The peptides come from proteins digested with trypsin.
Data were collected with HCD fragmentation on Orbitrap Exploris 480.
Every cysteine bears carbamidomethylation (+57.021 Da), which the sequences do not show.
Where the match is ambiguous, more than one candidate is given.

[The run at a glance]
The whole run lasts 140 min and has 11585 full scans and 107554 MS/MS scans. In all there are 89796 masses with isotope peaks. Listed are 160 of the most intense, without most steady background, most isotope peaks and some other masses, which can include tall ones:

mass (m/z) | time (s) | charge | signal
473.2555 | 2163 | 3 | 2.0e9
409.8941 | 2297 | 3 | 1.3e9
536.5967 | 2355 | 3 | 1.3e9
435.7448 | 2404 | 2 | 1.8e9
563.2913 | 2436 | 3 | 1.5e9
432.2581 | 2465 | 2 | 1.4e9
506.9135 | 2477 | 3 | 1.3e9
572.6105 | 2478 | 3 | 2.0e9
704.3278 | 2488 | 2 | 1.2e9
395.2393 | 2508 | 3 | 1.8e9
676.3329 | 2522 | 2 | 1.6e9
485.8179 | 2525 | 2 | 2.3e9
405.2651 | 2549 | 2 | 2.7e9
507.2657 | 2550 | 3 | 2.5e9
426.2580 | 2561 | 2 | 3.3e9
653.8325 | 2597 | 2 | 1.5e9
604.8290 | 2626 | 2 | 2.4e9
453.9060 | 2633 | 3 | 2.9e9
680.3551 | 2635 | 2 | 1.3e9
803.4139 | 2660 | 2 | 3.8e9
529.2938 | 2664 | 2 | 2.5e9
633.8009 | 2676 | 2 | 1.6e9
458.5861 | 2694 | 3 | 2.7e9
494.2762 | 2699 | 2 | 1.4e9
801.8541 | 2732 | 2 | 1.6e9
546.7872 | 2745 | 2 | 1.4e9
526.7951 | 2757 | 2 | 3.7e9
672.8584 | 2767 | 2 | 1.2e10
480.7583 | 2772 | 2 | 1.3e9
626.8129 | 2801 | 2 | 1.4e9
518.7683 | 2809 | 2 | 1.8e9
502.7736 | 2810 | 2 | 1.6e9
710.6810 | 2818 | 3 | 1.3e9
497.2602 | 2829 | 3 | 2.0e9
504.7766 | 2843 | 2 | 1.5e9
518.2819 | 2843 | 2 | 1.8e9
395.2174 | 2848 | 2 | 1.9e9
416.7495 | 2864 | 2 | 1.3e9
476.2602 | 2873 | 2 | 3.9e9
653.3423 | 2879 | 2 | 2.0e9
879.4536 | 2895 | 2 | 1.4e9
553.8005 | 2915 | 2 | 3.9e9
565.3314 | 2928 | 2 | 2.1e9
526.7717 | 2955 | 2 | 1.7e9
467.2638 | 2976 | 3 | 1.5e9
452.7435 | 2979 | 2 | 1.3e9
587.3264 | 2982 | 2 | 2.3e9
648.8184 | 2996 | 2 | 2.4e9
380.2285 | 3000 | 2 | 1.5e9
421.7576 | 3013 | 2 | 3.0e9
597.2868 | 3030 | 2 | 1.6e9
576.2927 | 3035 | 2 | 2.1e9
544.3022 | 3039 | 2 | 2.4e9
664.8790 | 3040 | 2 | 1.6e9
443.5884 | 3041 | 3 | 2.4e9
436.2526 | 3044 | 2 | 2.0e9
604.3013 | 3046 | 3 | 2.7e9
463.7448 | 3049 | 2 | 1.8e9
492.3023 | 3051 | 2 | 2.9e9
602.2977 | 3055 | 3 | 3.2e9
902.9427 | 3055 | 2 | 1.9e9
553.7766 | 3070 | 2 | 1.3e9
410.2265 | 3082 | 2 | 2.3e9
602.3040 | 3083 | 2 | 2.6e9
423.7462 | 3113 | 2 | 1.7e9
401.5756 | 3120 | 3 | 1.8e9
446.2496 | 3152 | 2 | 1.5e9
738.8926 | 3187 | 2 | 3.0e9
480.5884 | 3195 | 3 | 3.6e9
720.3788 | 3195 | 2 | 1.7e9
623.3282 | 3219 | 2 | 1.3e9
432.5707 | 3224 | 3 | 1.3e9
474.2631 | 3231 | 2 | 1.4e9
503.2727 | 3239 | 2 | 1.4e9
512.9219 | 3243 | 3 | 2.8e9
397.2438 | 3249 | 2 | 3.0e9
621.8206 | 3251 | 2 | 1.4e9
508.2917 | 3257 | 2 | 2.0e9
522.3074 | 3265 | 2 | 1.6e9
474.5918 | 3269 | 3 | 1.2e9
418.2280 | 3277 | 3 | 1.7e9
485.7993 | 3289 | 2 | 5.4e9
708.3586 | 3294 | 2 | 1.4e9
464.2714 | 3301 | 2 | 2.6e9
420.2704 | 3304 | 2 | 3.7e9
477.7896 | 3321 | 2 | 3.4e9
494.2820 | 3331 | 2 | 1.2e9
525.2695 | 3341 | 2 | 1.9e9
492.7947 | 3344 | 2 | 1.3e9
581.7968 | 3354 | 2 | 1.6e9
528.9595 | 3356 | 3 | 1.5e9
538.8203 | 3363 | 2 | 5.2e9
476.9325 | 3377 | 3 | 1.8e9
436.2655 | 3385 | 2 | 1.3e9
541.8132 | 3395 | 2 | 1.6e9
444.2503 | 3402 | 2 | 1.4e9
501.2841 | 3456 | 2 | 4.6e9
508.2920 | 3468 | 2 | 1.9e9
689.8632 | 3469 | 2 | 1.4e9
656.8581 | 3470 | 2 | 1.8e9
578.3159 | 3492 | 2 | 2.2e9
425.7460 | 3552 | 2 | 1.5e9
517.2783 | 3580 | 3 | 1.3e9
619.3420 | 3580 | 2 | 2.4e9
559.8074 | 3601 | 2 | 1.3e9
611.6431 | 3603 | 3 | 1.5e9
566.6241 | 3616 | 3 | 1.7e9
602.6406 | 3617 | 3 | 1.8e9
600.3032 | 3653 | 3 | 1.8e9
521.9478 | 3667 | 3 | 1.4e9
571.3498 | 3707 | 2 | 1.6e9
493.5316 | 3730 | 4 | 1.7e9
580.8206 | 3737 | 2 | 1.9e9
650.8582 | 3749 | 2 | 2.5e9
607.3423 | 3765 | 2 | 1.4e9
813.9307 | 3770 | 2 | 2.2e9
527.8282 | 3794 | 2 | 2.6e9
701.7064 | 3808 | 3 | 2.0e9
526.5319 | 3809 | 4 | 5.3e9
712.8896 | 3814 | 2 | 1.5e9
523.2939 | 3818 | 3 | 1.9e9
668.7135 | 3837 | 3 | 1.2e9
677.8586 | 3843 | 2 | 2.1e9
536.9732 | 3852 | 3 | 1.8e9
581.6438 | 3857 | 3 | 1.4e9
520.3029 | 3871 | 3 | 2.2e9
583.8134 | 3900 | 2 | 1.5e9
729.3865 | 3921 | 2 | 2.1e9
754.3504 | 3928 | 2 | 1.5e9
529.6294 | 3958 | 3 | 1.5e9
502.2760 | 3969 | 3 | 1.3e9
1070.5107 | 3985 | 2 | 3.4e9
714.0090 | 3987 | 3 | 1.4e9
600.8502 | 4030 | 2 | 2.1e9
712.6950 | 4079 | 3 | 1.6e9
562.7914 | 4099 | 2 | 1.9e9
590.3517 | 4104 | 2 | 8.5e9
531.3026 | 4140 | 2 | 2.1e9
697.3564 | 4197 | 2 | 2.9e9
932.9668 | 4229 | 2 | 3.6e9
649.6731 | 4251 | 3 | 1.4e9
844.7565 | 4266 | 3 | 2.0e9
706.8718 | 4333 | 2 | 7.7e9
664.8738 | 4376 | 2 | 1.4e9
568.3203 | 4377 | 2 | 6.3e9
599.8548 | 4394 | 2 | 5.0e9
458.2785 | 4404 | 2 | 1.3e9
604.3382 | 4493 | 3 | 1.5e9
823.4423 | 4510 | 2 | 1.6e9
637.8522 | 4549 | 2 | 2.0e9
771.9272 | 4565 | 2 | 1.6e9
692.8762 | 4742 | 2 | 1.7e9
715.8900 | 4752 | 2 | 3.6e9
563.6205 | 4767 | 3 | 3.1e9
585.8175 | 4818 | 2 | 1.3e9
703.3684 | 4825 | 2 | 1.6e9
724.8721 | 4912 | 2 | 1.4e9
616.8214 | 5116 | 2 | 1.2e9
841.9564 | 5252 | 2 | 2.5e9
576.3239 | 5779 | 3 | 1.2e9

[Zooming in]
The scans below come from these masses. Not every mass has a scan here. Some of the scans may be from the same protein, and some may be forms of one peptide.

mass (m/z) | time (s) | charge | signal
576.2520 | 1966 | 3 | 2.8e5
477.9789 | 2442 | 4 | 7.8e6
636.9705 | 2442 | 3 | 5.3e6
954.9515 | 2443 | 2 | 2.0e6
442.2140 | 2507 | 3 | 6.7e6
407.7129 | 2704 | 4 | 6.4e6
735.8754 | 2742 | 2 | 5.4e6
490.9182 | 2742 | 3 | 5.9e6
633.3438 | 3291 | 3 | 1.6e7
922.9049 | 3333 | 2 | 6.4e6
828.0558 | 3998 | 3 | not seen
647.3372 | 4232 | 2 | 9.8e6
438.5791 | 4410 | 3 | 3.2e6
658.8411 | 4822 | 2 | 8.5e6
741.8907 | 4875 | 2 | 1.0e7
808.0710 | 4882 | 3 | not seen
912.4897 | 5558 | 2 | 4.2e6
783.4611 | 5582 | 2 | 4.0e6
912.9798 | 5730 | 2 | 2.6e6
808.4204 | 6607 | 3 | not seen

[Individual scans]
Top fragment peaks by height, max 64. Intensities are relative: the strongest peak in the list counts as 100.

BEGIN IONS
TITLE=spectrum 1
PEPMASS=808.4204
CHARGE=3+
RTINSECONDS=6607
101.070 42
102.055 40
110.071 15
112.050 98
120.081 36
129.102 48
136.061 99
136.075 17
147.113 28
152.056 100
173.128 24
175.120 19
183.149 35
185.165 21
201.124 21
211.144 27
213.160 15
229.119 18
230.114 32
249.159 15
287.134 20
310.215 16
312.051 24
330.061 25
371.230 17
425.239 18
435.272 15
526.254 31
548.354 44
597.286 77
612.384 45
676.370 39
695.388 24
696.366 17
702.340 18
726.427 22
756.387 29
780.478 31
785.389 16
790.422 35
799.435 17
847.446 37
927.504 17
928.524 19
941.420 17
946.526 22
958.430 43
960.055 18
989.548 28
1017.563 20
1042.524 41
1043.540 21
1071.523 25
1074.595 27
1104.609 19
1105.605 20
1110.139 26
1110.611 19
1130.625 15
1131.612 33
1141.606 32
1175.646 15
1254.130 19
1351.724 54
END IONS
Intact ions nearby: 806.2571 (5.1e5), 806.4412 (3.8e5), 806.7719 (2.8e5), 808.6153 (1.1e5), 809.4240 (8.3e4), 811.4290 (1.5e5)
Rank 1: TGQPSMENLLPIVDNSNPLNIR isolated at M+1
How sure: 0.90
Could also be: n/a
Source protein: Outer membrane protein beta-barrel domain-containing protein (BILFYP9_03175, A0A6N2WAK3, Bacteroides intestinalis)
Interpreted peaks:
mz,ion
175.120,y1
612.384,y5
726.427,y6
927.504,y8
1042.524,y9
1141.606,y10
1351.724,y12
676.370,y12²⁺
287.134,b3
958.430,b9
1071.523,b10
941.420,b9-NH3
101.070,Q immonium
102.055,E immonium

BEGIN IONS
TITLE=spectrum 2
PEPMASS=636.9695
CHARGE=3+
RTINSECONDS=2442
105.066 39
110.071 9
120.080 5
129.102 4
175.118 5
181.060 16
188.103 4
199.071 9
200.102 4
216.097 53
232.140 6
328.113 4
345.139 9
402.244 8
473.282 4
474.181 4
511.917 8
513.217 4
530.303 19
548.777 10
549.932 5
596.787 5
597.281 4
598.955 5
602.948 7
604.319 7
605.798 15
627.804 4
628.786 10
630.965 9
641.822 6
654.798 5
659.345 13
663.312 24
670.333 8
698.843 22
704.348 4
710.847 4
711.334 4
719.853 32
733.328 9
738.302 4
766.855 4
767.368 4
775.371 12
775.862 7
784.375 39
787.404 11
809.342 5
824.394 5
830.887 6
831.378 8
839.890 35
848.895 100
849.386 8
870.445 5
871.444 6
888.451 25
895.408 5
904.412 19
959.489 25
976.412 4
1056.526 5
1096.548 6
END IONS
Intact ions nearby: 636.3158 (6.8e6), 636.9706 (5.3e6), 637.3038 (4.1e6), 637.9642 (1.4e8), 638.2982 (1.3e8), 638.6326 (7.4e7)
Rank 1: GGFGGHGGPGGPGGRPGGFGGGR
How sure: 0.90
Could also be: n/a
Source protein: Outer membrane protein beta-barrel domain-containing protein (BILFYP9_03175, A0A6N2WAK3, Bacteroides intestinalis)
Interpreted peaks:
mz,ion
175.118,y1
232.140,y2
704.348,y8
641.822,y15²⁺
670.333,y16²⁺
698.843,y17²⁺
767.368,y18²⁺
824.394,y20²⁺
549.932,y20³⁺
598.955,y21³⁺
513.217,b6
630.965,p-H2O³⁺
110.071,H immonium
120.080,F immonium
Probable co-eluting peptide: SQEEIDNHATQEGAGIGR (3+, m/z 637.96): b2 216.097, b3 345.139, y4 402.244, y5 473.282, b4 474.181, y6 530.303, y7 659.345, y8 787.404, y9 888.451, y10 959.489, y11 1096.548

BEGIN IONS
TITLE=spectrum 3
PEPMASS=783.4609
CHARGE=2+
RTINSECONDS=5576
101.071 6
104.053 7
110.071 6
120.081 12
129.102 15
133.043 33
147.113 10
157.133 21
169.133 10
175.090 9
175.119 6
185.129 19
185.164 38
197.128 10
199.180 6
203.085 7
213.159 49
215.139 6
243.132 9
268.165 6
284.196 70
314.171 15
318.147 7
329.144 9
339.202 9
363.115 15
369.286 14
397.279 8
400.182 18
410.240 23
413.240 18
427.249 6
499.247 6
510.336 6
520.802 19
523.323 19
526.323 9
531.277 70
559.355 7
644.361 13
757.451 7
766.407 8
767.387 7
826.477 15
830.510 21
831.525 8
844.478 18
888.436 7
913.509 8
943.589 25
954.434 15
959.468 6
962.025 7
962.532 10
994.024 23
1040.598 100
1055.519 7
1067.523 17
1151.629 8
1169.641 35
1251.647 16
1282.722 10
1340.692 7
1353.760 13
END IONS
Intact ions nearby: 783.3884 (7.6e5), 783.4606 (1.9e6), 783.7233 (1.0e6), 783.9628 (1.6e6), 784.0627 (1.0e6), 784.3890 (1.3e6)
Rank 1: LVAIEPVSLIPSAEK
How sure: 0.99
Could also be: n/a
Source protein: 2-hydroxyacid dehydrogenase (BILFYP9_01137, A0A6N2SJ89, Bacteroides intestinalis)
Interpreted peaks:
mz,ion
147.113,y1
531.277,y5
644.361,y6
757.451,y7
844.478,y8
1040.598,y10
520.802,y10²⁺
1169.641,y11
1282.722,y12
1353.760,y13
213.159,b2
284.196,b3
397.279,b4
526.323,b5
129.102,y1-H2O
1151.629,y11-H2O
185.164,a2
369.286,a4
157.133,int. AI-CO
169.133,int. PV-CO
185.129,int. AI
197.128,int. PV
215.139,int. IE-CO
243.132,int. IE
314.171,int. AIE
413.240,int. VAIE
Probable co-eluting peptide: DVNAVLGYMEQQAK (2+, m/z 783.39): b3 329.144, b4 400.182, b5 499.247, y8 954.434, y9 1067.523

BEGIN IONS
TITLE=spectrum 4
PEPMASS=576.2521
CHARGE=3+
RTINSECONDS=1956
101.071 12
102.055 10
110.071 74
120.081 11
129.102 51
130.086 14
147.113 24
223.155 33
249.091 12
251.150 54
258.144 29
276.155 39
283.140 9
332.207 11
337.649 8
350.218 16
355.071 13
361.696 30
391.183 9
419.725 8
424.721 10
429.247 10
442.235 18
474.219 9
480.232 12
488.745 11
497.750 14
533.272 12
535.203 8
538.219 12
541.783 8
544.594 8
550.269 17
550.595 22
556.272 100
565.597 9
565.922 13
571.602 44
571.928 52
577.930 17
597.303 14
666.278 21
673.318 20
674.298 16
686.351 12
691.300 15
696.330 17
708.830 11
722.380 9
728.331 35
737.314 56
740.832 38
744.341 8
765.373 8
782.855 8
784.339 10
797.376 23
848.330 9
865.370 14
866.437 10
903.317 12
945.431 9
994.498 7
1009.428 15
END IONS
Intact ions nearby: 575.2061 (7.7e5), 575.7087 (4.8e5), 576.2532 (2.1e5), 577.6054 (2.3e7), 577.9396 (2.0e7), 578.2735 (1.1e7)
Rank 1: TPGEAEM(ox)EGLYEQEK
How sure: 0.70
Could also be: other - 0.30
Source protein: Helix-turn-helix transcriptional regulator (GA424_13345, A0A6A2RPC7, Bacteroides xylanisolvens), if the peptide is right
Interpreted peaks:
mz,ion
147.113,y1
276.155,y2
696.330,y5
866.437,y7
129.102,y1-H2O
130.086,y1-NH3
258.144,y2-H2O
101.071,Q immonium
102.055,E immonium

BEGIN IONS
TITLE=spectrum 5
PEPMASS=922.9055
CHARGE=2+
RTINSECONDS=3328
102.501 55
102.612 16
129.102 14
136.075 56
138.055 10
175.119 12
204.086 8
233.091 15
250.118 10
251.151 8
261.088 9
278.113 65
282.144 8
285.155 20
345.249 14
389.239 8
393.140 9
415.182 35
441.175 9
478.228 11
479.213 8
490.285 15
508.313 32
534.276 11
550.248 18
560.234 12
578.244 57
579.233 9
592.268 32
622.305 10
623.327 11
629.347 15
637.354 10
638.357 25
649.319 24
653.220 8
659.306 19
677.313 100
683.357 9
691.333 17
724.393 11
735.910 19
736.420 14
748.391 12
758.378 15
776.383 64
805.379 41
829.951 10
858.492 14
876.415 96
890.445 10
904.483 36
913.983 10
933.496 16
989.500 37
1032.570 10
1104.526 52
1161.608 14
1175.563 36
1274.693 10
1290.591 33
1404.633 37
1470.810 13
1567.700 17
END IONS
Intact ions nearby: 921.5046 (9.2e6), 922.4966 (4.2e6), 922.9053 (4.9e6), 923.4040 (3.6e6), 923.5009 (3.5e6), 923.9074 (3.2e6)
Rank 1: YNYNDADIANVNSSER
How sure: 0.99
Could also be: n/a
Source protein: Outer membrane protein beta-barrel domain-containing protein (BILFYP9_03175, A0A6N2WAK3, Bacteroides intestinalis)
Interpreted peaks:
mz,ion
175.119,y1
478.228,y4
592.268,y5
691.333,y6
805.379,y7
876.415,y8
989.500,y9
1104.526,y10
1175.563,y11
1290.591,y12
1404.633,y13
1567.700,y14
278.113,b2
441.175,b3
261.088,b2-NH3
653.220,b5-NH3
250.118,a2
285.155,int. ANV
393.140,int. YND
415.182,int. DADI
136.075,Y immonium

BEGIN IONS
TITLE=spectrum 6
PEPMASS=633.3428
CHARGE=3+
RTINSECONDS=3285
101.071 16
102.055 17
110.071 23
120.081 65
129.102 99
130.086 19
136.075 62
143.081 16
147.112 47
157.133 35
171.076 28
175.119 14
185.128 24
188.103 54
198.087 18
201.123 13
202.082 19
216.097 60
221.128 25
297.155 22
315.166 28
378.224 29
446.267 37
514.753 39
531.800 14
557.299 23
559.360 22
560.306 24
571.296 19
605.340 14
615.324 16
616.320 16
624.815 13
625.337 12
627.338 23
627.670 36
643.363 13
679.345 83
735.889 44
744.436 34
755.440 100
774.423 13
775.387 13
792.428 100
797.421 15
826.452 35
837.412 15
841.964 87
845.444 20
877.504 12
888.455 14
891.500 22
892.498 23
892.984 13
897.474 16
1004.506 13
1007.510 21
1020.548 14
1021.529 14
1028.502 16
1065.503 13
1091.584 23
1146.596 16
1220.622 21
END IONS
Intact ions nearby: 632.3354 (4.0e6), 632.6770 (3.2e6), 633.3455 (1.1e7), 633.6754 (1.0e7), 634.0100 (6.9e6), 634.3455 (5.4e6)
Rank 1: NTVLLHEAEFGQLGNKK
How sure: 0.99
Could also be: n/a
Source protein: 2-hydroxyacid dehydrogenase (BILFYP9_01137, A0A6N2SJ89, Bacteroides intestinalis)
Interpreted peaks:
mz,ion
147.112,y1
446.267,y4
559.360,y5
744.436,y7
891.500,y8
1020.548,y9
1091.584,y10
1220.622,y11
679.345,y12²⁺
735.889,y13²⁺
792.428,y14²⁺
841.964,y15²⁺
892.498,y16²⁺
216.097,b2
315.166,b3
1007.510,b9
129.102,y1-H2O
130.086,y1-NH3
198.087,b2-H2O
297.155,b3-H2O
188.103,a2
627.338,p-H2O³⁺
627.670,p-NH3³⁺
201.123,int. TV
101.071,Q immonium
102.055,E immonium
110.071,H immonium
120.081,F immonium

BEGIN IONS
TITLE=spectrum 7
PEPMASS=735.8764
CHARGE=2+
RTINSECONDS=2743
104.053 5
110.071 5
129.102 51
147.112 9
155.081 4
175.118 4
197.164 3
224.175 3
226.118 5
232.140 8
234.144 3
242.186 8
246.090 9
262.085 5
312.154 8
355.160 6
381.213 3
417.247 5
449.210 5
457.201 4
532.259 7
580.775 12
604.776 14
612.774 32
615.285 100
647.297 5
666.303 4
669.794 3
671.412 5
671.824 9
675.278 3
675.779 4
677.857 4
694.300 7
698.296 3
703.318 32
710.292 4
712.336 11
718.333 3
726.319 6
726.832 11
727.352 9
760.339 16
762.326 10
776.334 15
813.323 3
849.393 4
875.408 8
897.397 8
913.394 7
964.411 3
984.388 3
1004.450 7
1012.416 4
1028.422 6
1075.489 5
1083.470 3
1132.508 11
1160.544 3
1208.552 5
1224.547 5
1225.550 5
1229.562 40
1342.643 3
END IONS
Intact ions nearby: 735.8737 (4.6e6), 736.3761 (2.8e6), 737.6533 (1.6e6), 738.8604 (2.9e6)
Rank 1: KLPGAEIDDDGNVK
How sure: 0.99
Could also be: n/a
Source protein: Outer membrane protein beta-barrel domain-containing protein (BILFYP9_03175, A0A6N2WAK3, Bacteroides intestinalis)
Interpreted peaks:
mz,ion
147.112,y1
417.247,y4
647.297,y6
762.326,y7
875.408,y8
1004.450,y9
1075.489,y10
1132.508,y11
1229.562,y12
615.285,y12²⁺
1342.643,y13
671.824,y13²⁺
242.186,b2
129.102,y1-H2O
224.175,b2-H2O
604.776,b12-NH3²⁺
155.081,int. PG
226.118,int. PGA
355.160,int. PGAE

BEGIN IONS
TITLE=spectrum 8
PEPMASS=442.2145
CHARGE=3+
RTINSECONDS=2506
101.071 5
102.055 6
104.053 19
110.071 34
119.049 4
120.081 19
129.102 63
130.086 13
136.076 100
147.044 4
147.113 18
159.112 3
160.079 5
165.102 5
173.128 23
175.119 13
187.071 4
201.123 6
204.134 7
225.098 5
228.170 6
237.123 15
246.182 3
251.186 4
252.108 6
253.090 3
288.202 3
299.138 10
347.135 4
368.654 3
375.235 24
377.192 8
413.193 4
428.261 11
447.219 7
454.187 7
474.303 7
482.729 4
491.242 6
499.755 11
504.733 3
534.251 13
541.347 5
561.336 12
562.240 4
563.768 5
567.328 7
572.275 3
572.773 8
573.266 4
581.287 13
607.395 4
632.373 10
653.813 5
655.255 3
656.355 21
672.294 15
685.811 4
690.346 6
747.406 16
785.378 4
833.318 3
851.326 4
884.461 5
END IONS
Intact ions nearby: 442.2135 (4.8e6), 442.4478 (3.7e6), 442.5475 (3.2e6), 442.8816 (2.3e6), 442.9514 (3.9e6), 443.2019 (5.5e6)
Rank 1: YYNHDASVSLR
How sure: 0.99
Could also be: n/a
Source protein: Outer membrane protein beta-barrel domain-containing protein (BILFYP9_03175, A0A6N2WAK3, Bacteroides intestinalis)
Interpreted peaks:
mz,ion
175.119,y1
288.202,y2
375.235,y3
474.303,y4
561.336,y5
632.373,y6
747.406,y7
884.461,y8
499.755,y9²⁺
581.287,y10²⁺
347.135,b5²⁺
851.326,b7
491.242,y9-NH3²⁺
572.275,y10-H2O²⁺
572.773,y10-NH3²⁺
833.318,b7-H2O
299.138,a2
173.128,int. SL-CO
187.071,int. DA
201.123,int. SL
252.108,int. NH
110.071,H immonium
136.076,Y immonium

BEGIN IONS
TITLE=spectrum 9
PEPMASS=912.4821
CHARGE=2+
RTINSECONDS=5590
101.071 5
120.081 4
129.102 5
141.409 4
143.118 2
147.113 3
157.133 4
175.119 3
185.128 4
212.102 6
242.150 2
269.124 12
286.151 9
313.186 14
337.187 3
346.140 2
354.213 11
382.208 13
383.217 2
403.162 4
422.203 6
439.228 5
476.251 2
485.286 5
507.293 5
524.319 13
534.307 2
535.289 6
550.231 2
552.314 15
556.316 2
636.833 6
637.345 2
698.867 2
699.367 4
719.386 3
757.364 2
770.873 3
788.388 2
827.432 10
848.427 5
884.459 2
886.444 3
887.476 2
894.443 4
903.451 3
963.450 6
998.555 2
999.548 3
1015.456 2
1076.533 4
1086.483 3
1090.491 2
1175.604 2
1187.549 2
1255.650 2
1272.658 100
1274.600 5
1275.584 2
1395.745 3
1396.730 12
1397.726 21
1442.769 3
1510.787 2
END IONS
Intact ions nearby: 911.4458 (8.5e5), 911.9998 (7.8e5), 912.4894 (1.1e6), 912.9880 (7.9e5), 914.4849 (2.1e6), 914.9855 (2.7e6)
Rank 1: GLPNGIPVIDEYAPVNR
How sure: 0.99
Could also be: n/a
Source protein: Carboxylesterase NlhH (nlhH, A0A6N2X1K3, Bacteroides intestinalis)
Interpreted peaks:
mz,ion
175.119,y1
485.286,y4
556.316,y5
719.386,y6
848.427,y7
963.450,y8
1076.533,y9
1175.604,y10
1272.658,y11
636.833,y11²⁺
1442.769,y13
827.432,y15²⁺
382.208,b4
439.228,b5
552.314,b6
422.203,b5-NH3
534.307,b6-H2O
535.289,b6-NH3
143.118,a2
354.213,a4
524.319,a6
212.102,int. PN
269.124,int. PNG

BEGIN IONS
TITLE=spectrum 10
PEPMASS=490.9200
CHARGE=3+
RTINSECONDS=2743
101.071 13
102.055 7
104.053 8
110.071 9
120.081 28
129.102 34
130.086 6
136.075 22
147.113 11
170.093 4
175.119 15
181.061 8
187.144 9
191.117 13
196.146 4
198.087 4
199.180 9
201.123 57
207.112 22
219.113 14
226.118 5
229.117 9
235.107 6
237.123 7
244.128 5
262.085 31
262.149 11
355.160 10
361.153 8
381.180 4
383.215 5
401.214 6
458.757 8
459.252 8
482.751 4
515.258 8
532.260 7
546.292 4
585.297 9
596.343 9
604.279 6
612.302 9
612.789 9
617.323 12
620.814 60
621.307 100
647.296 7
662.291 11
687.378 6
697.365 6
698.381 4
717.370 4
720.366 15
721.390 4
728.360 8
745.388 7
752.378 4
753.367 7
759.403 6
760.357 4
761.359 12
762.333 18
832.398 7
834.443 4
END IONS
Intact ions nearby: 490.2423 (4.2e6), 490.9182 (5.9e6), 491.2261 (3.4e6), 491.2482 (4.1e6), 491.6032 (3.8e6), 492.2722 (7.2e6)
The same neutral mass as scan 7, at another charge and at about the same time. The peaks in common include that scan's y1, y6 and y7.
Rank 1: KLPGAEIDDDGNVK
How sure: 0.90
Could also be: n/a
Source protein: Outer membrane protein beta-barrel domain-containing protein (BILFYP9_03175, A0A6N2WAK3, Bacteroides intestinalis)
Interpreted peaks:
mz,ion
147.113,y1
647.296,y6
762.333,y7
596.343,b6
129.102,y1-H2O
130.086,y1-NH3
604.279,b12-H2O²⁺
102.055,E immonium
Probable co-eluting peptide: FAVM(ox)NPER (2+, m/z 490.24): y1 175.119, b2 219.113, y3 401.214, y4 515.258, y5 662.291, y6 761.359, y7 832.398

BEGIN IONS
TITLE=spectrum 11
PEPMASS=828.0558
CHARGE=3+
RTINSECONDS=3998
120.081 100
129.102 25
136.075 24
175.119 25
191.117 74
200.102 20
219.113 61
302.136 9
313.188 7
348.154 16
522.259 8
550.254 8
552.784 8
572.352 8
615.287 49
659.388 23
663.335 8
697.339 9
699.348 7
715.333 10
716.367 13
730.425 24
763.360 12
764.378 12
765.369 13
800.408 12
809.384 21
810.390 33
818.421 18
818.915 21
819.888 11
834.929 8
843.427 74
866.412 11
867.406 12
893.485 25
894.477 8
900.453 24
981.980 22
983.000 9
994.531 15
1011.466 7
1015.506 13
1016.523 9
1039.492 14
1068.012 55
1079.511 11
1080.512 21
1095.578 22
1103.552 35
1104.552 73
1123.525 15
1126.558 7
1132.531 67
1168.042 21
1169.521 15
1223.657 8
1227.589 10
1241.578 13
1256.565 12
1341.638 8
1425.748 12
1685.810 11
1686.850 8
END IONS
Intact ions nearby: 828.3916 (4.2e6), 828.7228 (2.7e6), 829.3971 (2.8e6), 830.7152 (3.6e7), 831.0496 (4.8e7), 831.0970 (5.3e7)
Rank 1: FAEGDYNPYSDKTTYASGNIIR
How sure: 0.99
Could also be: n/a
Source protein: DUF1735 domain-containing protein (DWX27_11315, A0AAQ0LMK7, Bacteroides intestinalis)
Interpreted peaks:
mz,ion
175.119,y1
572.352,y5
659.388,y6
730.425,y7
893.485,y8
994.531,y9
1095.578,y10
1223.657,y11
1425.748,y13
843.427,y15²⁺
900.453,y16²⁺
981.980,y17²⁺
1039.492,y18²⁺
1068.012,y19²⁺
1132.531,y20²⁺
1168.042,y21²⁺
219.113,b2
348.154,b3
1123.525,y20-H2O²⁺
191.117,a2
1241.578,p²⁺
120.081,F immonium
136.075,Y immonium

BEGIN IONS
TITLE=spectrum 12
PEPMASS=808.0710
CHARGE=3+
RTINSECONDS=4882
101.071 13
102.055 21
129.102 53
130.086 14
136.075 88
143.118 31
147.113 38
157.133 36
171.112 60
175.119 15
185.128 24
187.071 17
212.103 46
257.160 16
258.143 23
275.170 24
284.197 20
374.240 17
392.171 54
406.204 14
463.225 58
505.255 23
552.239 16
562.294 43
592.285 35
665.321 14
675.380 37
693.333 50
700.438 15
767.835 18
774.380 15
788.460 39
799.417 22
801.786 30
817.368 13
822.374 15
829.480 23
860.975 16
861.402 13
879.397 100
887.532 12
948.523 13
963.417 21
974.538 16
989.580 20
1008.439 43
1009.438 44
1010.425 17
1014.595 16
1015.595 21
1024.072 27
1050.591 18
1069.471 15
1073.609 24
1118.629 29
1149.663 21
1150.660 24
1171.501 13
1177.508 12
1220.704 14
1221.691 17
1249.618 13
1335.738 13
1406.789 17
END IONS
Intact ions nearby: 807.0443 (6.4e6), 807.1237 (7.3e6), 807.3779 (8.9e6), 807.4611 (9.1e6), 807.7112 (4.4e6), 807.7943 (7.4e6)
Rank 1: not identified
Part of the spectrum fits: AVLPNPQDLGENYEGETSIGCR (3+, m/z 807.04): b2 171.112, y1 175.119, b3 284.197, y3 392.171, y4 505.255, y5 592.285, y6 693.333, y7 822.374, y8 879.397, y9 1008.439, y10 1171.501

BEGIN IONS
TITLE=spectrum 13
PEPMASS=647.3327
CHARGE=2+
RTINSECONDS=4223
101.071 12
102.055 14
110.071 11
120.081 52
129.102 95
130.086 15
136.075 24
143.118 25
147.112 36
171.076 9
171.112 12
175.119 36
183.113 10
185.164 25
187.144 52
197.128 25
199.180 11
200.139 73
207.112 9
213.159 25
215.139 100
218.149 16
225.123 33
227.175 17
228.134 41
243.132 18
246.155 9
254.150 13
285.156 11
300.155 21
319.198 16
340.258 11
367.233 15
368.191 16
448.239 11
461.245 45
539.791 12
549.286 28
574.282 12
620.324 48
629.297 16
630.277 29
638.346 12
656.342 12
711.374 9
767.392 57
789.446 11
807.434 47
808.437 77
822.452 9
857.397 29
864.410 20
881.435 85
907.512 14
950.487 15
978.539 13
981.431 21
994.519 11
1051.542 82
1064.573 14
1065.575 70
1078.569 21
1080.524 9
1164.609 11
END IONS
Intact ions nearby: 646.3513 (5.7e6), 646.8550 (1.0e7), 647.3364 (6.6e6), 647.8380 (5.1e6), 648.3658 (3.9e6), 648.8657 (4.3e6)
Rank 1: ELGLNFATETAK
How sure: 0.90
Could also be: n/a
Source protein: Outer membrane protein beta-barrel domain-containing protein (BILFYP9_03175, A0A6N2WAK3, Bacteroides intestinalis)
Interpreted peaks:
mz,ion
147.112,y1
218.149,y2
319.198,y3
448.239,y4
549.286,y5
620.324,y6
767.392,y7
881.435,y8
994.519,y9
1051.542,y10
243.132,b2
300.155,b3
129.102,y1-H2O
130.086,y1-NH3
200.139,y2-H2O
864.410,y8-NH3
225.123,b2-H2O
656.342,b6-H2O
102.055,a1
215.139,a2
285.156,int. GLN
120.081,F immonium

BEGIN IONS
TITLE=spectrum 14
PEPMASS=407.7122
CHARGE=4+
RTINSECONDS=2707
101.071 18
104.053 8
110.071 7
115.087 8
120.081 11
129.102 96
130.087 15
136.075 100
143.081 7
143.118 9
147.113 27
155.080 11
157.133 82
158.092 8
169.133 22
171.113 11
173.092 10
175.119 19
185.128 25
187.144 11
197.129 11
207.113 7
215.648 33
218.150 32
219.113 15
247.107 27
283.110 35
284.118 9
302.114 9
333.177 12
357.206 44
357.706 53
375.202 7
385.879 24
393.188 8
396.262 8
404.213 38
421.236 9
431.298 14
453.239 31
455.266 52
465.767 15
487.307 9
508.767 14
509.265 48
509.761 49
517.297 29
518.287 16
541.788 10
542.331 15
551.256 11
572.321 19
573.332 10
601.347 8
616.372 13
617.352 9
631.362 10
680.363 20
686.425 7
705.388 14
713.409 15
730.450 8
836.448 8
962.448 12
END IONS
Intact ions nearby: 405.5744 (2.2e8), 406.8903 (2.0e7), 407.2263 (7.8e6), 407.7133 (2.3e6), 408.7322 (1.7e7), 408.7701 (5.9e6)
Rank 1: not identified
Part of the spectrum fits: KLATQYLADAK (3+, m/z 407.90): y1 147.113, y2 218.150, y3 333.177, y4 404.213, y5 517.297, b5 542.331, y6 680.363, b6 705.388

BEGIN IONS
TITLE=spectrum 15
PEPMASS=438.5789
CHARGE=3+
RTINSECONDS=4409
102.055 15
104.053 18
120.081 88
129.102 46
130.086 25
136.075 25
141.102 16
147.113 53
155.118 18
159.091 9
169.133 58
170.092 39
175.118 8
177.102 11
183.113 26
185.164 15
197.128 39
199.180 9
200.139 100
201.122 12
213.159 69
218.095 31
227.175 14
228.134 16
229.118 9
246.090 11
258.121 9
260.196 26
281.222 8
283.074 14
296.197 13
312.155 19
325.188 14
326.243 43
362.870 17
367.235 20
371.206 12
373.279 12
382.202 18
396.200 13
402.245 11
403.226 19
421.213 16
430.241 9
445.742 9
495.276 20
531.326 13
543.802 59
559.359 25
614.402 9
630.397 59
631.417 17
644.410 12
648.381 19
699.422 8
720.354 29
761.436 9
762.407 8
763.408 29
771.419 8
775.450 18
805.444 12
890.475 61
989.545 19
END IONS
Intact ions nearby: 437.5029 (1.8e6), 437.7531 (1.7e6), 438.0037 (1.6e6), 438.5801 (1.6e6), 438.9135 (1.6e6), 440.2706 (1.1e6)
Rank 1: NLPVDMIDRLK
How sure: 0.99
Could also be: n/a
Source protein: Outer membrane protein beta-barrel domain-containing protein (BILFYP9_03175, A0A6N2WAK3, Bacteroides intestinalis)
Interpreted peaks:
mz,ion
147.113,y1
260.196,y2
531.326,y4
644.410,y5
775.450,y6
890.475,y7
445.742,y7²⁺
989.545,y8
495.276,y8²⁺
543.802,y9²⁺
362.870,y9³⁺
228.134,b2
325.188,b3
129.102,y1-H2O
130.086,y1-NH3
200.139,a2
312.155,int. PVD
104.053,M immonium

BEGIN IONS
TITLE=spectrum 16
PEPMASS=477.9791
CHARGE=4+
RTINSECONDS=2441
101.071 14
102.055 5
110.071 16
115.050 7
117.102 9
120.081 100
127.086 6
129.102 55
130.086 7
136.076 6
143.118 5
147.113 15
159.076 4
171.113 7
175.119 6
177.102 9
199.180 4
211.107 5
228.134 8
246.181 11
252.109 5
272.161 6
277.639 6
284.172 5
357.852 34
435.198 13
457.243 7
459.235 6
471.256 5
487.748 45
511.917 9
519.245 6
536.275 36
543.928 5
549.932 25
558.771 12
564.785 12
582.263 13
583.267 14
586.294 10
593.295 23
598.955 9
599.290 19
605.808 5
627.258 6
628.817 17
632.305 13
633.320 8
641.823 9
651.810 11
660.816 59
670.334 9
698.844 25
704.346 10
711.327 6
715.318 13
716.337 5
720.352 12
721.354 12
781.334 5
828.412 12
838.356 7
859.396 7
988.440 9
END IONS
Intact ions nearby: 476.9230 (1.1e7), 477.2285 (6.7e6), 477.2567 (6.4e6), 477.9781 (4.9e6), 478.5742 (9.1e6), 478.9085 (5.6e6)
Same neutral mass as scan 2, at another charge and at about the same time. Recurring here: scan 2's y1, y8, y15²⁺, y16²⁺, y17²⁺, y20³⁺ and y21³⁺.
Rank 1: GGFGGHGGPGGPGGRPGGFGGGR
How sure: 0.99
Could also be: n/a
Source protein: Outer membrane protein beta-barrel domain-containing protein (BILFYP9_03175, A0A6N2WAK3, Bacteroides intestinalis)
Interpreted peaks:
mz,ion
175.119,y1
704.346,y8
459.235,y10²⁺
487.748,y11²⁺
536.275,y12²⁺
357.852,y12³⁺
564.785,y13²⁺
593.295,y14²⁺
641.823,y15²⁺
670.334,y16²⁺
698.844,y17²⁺
511.917,y18³⁺
549.932,y20³⁺
598.955,y21³⁺
115.050,b2
627.258,b8
781.334,b10
838.356,b11
651.810,b16²⁺
252.109,int. GGH
110.071,H immonium
120.081,F immonium
599.290,y21³⁺ M+1
Probable co-eluting peptide: DRYFQSGTNDVK (3+, m/z 477.23): y1 147.113, y2 246.181, b3 435.198, b4 582.263, y6 633.320, y7 720.352

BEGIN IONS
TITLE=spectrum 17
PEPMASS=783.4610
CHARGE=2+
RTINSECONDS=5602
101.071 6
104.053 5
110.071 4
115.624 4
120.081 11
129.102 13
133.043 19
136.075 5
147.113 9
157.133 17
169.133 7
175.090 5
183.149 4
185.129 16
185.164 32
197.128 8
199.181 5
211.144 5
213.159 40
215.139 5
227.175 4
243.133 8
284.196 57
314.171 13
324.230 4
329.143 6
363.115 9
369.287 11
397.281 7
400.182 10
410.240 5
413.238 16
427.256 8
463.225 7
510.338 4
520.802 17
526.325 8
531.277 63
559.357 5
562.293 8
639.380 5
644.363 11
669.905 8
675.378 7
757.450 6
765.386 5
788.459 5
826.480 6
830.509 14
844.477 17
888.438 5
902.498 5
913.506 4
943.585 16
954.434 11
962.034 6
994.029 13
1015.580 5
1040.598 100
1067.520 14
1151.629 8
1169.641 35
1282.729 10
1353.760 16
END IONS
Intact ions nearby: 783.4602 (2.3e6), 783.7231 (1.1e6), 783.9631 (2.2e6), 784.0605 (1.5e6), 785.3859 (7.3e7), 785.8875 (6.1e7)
Same precursor as scan 3 and at about the same time. Recurring here: that scan's y6, y7, y8, y10, y10²⁺, y11, y12 and y13.
Rank 1: LVAIEPVSLIPSAEK
How sure: 0.99
Could also be: n/a
Source protein: 2-hydroxyacid dehydrogenase (BILFYP9_01137, A0A6N2SJ89, Bacteroides intestinalis)
Interpreted peaks:
mz,ion
147.113,y1
531.277,y5
644.363,y6
757.450,y7
844.477,y8
1040.598,y10
520.802,y10²⁺
1169.641,y11
1282.729,y12
1353.760,y13
213.159,b2
284.196,b3
397.281,b4
526.325,b5
129.102,y1-H2O
1151.629,y11-H2O
185.164,a2
369.287,a4
157.133,int. AI-CO
169.133,int. PV-CO
183.149,int. IP-CO
185.129,int. AI
197.128,int. PV
199.181,int. LI-CO
211.144,int. IP
215.139,int. IE-CO
227.175,int. LI
243.133,int. IE
314.171,int. AIE
324.230,int. LIP
413.238,int. VAIE

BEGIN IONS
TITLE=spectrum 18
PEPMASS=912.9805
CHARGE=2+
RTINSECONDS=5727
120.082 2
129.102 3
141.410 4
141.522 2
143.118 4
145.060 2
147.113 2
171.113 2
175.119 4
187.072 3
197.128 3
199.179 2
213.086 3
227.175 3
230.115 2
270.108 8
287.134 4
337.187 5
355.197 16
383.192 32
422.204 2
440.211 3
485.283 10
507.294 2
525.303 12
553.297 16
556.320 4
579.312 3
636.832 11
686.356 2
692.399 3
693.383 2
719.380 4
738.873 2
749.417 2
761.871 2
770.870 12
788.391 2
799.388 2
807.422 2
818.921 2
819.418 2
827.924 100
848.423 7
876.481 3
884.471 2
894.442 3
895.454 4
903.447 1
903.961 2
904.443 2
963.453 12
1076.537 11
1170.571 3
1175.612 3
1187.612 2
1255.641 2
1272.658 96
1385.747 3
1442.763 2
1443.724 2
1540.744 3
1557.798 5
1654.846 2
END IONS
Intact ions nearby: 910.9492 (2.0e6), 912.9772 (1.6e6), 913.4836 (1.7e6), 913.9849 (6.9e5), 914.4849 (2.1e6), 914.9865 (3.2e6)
Relative to scan 9, the neutral mass is about 1.00 Da heavier. The peaks in common include scan 9's y6, y7, y8, y9, y10, y11, y11²⁺ and y13. Shifted by that mass, divided by the ion's charge: that scan's y15²⁺ to 827.924.
Rank 1: GLPN(deam)GIPVIDEYAPVNR
How sure: 0.99
Could also be: n/a
Source protein: Carboxylesterase NlhH (nlhH, A0A6N2X1K3, Bacteroides intestinalis)
Interpreted peaks:
mz,ion
175.119,y1
485.283,y4
556.320,y5
719.380,y6
848.423,y7
963.453,y8
1076.537,y9
1175.612,y10
1272.658,y11
636.832,y11²⁺
1385.747,y12
693.383,y12²⁺
1442.763,y13
1557.798,y14
1654.846,y15
827.924,y15²⁺
884.471,y16²⁺
171.113,b2
383.192,b4
440.211,b5
553.297,b6
749.417,b8
1255.641,y11-NH3
818.921,y15-H2O²⁺
819.418,y15-NH3²⁺
422.204,b5-H2O
143.118,a2
355.197,a4
525.303,a6
197.128,int. PV
213.086,int. PN(deam)
270.108,int. PN(deam)G
579.312,int. PN(deam)GIPV

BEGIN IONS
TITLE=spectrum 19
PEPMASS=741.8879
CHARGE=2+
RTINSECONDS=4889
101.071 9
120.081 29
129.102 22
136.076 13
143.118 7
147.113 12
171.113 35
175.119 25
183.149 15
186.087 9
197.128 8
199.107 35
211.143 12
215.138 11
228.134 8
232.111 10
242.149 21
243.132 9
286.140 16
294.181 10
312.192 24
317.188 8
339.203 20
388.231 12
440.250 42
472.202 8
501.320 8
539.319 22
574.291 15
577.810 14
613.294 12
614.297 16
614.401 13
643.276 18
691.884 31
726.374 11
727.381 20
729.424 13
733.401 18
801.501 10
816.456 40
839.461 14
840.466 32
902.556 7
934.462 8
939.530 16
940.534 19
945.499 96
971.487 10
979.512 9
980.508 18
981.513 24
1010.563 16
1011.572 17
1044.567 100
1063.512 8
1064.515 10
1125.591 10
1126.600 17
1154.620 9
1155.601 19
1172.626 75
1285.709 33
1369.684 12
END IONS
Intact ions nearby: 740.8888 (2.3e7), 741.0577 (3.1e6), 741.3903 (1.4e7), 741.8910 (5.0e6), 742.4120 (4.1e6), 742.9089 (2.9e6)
Rank 1: IGDADAVLLSYTSR isolated at M+2
How sure: 0.90
Could also be: n/a
Source protein: 2-hydroxyacid dehydrogenase (BILFYP9_01137, A0A6N2SJ89, Bacteroides intestinalis)
Interpreted peaks:
mz,ion
175.119,y1
613.294,y5
726.374,y6
839.461,y7
171.113,b2
286.140,b3
472.202,b5
143.118,a2
136.076,Y immonium
614.297,y5 M+1
727.381,y6 M+1
840.466,y7 M+1

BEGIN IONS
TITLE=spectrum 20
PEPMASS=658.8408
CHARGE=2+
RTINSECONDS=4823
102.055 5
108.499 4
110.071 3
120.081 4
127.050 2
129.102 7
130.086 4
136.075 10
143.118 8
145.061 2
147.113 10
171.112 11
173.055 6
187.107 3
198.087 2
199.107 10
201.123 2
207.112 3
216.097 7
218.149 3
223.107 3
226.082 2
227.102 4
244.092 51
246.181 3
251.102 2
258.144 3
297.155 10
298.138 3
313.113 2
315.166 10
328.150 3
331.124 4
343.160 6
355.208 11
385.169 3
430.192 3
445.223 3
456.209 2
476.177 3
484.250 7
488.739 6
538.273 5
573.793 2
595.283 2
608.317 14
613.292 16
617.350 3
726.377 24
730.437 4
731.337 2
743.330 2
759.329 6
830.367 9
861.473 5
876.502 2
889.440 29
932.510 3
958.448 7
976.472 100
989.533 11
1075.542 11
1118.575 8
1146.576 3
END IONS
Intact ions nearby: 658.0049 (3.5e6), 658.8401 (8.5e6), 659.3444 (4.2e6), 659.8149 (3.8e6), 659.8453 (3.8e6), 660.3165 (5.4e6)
Rank 1: TPEGAMLEELVK
How sure: 0.99
Could also be: n/a
Source protein: Outer membrane protein beta-barrel domain-containing protein (BILFYP9_03175, A0A6N2WAK3, Bacteroides intestinalis)
Interpreted peaks:
mz,ion
147.113,y1
246.181,y2
617.350,y5
730.437,y6
861.473,y7
932.510,y8
989.533,y9
1118.575,y10
608.317,y11²⁺
199.107,b2
328.150,b3
385.169,b4
456.209,b5
129.102,y1-H2O
130.086,y1-NH3
171.112,a2
102.055,E immonium

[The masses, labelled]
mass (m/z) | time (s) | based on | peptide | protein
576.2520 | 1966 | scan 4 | TPGEAEM(ox)EGLYEQEK (uncertain) | Helix-turn-helix transcriptional regulator (A0A6A2RPC7), if the peptide is right
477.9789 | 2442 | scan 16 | GGFGGHGGPGGPGGRPGGFGGGR | Outer membrane protein beta-barrel domain-containing protein (A0A6N2WAK3)
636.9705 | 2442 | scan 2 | GGFGGHGGPGGPGGRPGGFGGGR | Outer membrane protein beta-barrel domain-containing protein (A0A6N2WAK3)
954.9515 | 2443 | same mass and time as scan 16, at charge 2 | GGFGGHGGPGGPGGRPGGFGGGR | Outer membrane protein beta-barrel domain-containing protein (A0A6N2WAK3)
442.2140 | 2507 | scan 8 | YYNHDASVSLR | Outer membrane protein beta-barrel domain-containing protein (A0A6N2WAK3)
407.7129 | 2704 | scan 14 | not assigned | -
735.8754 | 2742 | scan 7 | KLPGAEIDDDGNVK | Outer membrane protein beta-barrel domain-containing protein (A0A6N2WAK3)
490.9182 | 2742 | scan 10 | KLPGAEIDDDGNVK | Outer membrane protein beta-barrel domain-containing protein (A0A6N2WAK3)
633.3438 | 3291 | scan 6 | NTVLLHEAEFGQLGNKK | 2-hydroxyacid dehydrogenase (A0A6N2SJ89)
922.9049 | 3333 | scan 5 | YNYNDADIANVNSSER | Outer membrane protein beta-barrel domain-containing protein (A0A6N2WAK3)
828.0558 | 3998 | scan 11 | FAEGDYNPYSDKTTYASGNIIR | DUF1735 domain-containing protein (A0AAQ0LMK7)
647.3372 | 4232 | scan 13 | ELGLNFATETAK | Outer membrane protein beta-barrel domain-containing protein (A0A6N2WAK3)
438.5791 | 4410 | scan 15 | NLPVDMIDRLK | Outer membrane protein beta-barrel domain-containing protein (A0A6N2WAK3)
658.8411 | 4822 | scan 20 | TPEGAMLEELVK | Outer membrane protein beta-barrel domain-containing protein (A0A6N2WAK3)
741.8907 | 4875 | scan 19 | IGDADAVLLSYTSR isolated at M+2 | 2-hydroxyacid dehydrogenase (A0A6N2SJ89)
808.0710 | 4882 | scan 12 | not assigned | -
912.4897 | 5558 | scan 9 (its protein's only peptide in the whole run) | GLPNGIPVIDEYAPVNR | nlhH (rests on one peptide)
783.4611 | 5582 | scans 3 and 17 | LVAIEPVSLIPSAEK | 2-hydroxyacid dehydrogenase (A0A6N2SJ89)
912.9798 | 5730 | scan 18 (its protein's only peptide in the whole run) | GLPN(deam)GIPVIDEYAPVNR | nlhH (rests on one peptide)
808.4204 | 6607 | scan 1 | TGQPSMENLLPIVDNSNPLNIR isolated at M+1 | Outer membrane protein beta-barrel domain-containing protein (A0A6N2WAK3)

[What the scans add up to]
- Scans 1, 2, 5, 7, 8, 10, 13, 15, 16 and 20: 8 peptides of Outer membrane protein beta-barrel domain-containing protein (BILFYP9_03175, A0A6N2WAK3, Bacteroides intestinalis). These scans cover residues 144-169, 196-206, 304-315, 324-339, 581-591, 654-675 and 948-970 of its 972 residues.
- Scans 3, 6, 17 and 19: 3 peptides of 2-hydroxyacid dehydrogenase (BILFYP9_01137, A0A6N2SJ89, Bacteroides intestinalis). These scans cover residues 5-19, 45-58 and 203-219 of its 294 residues.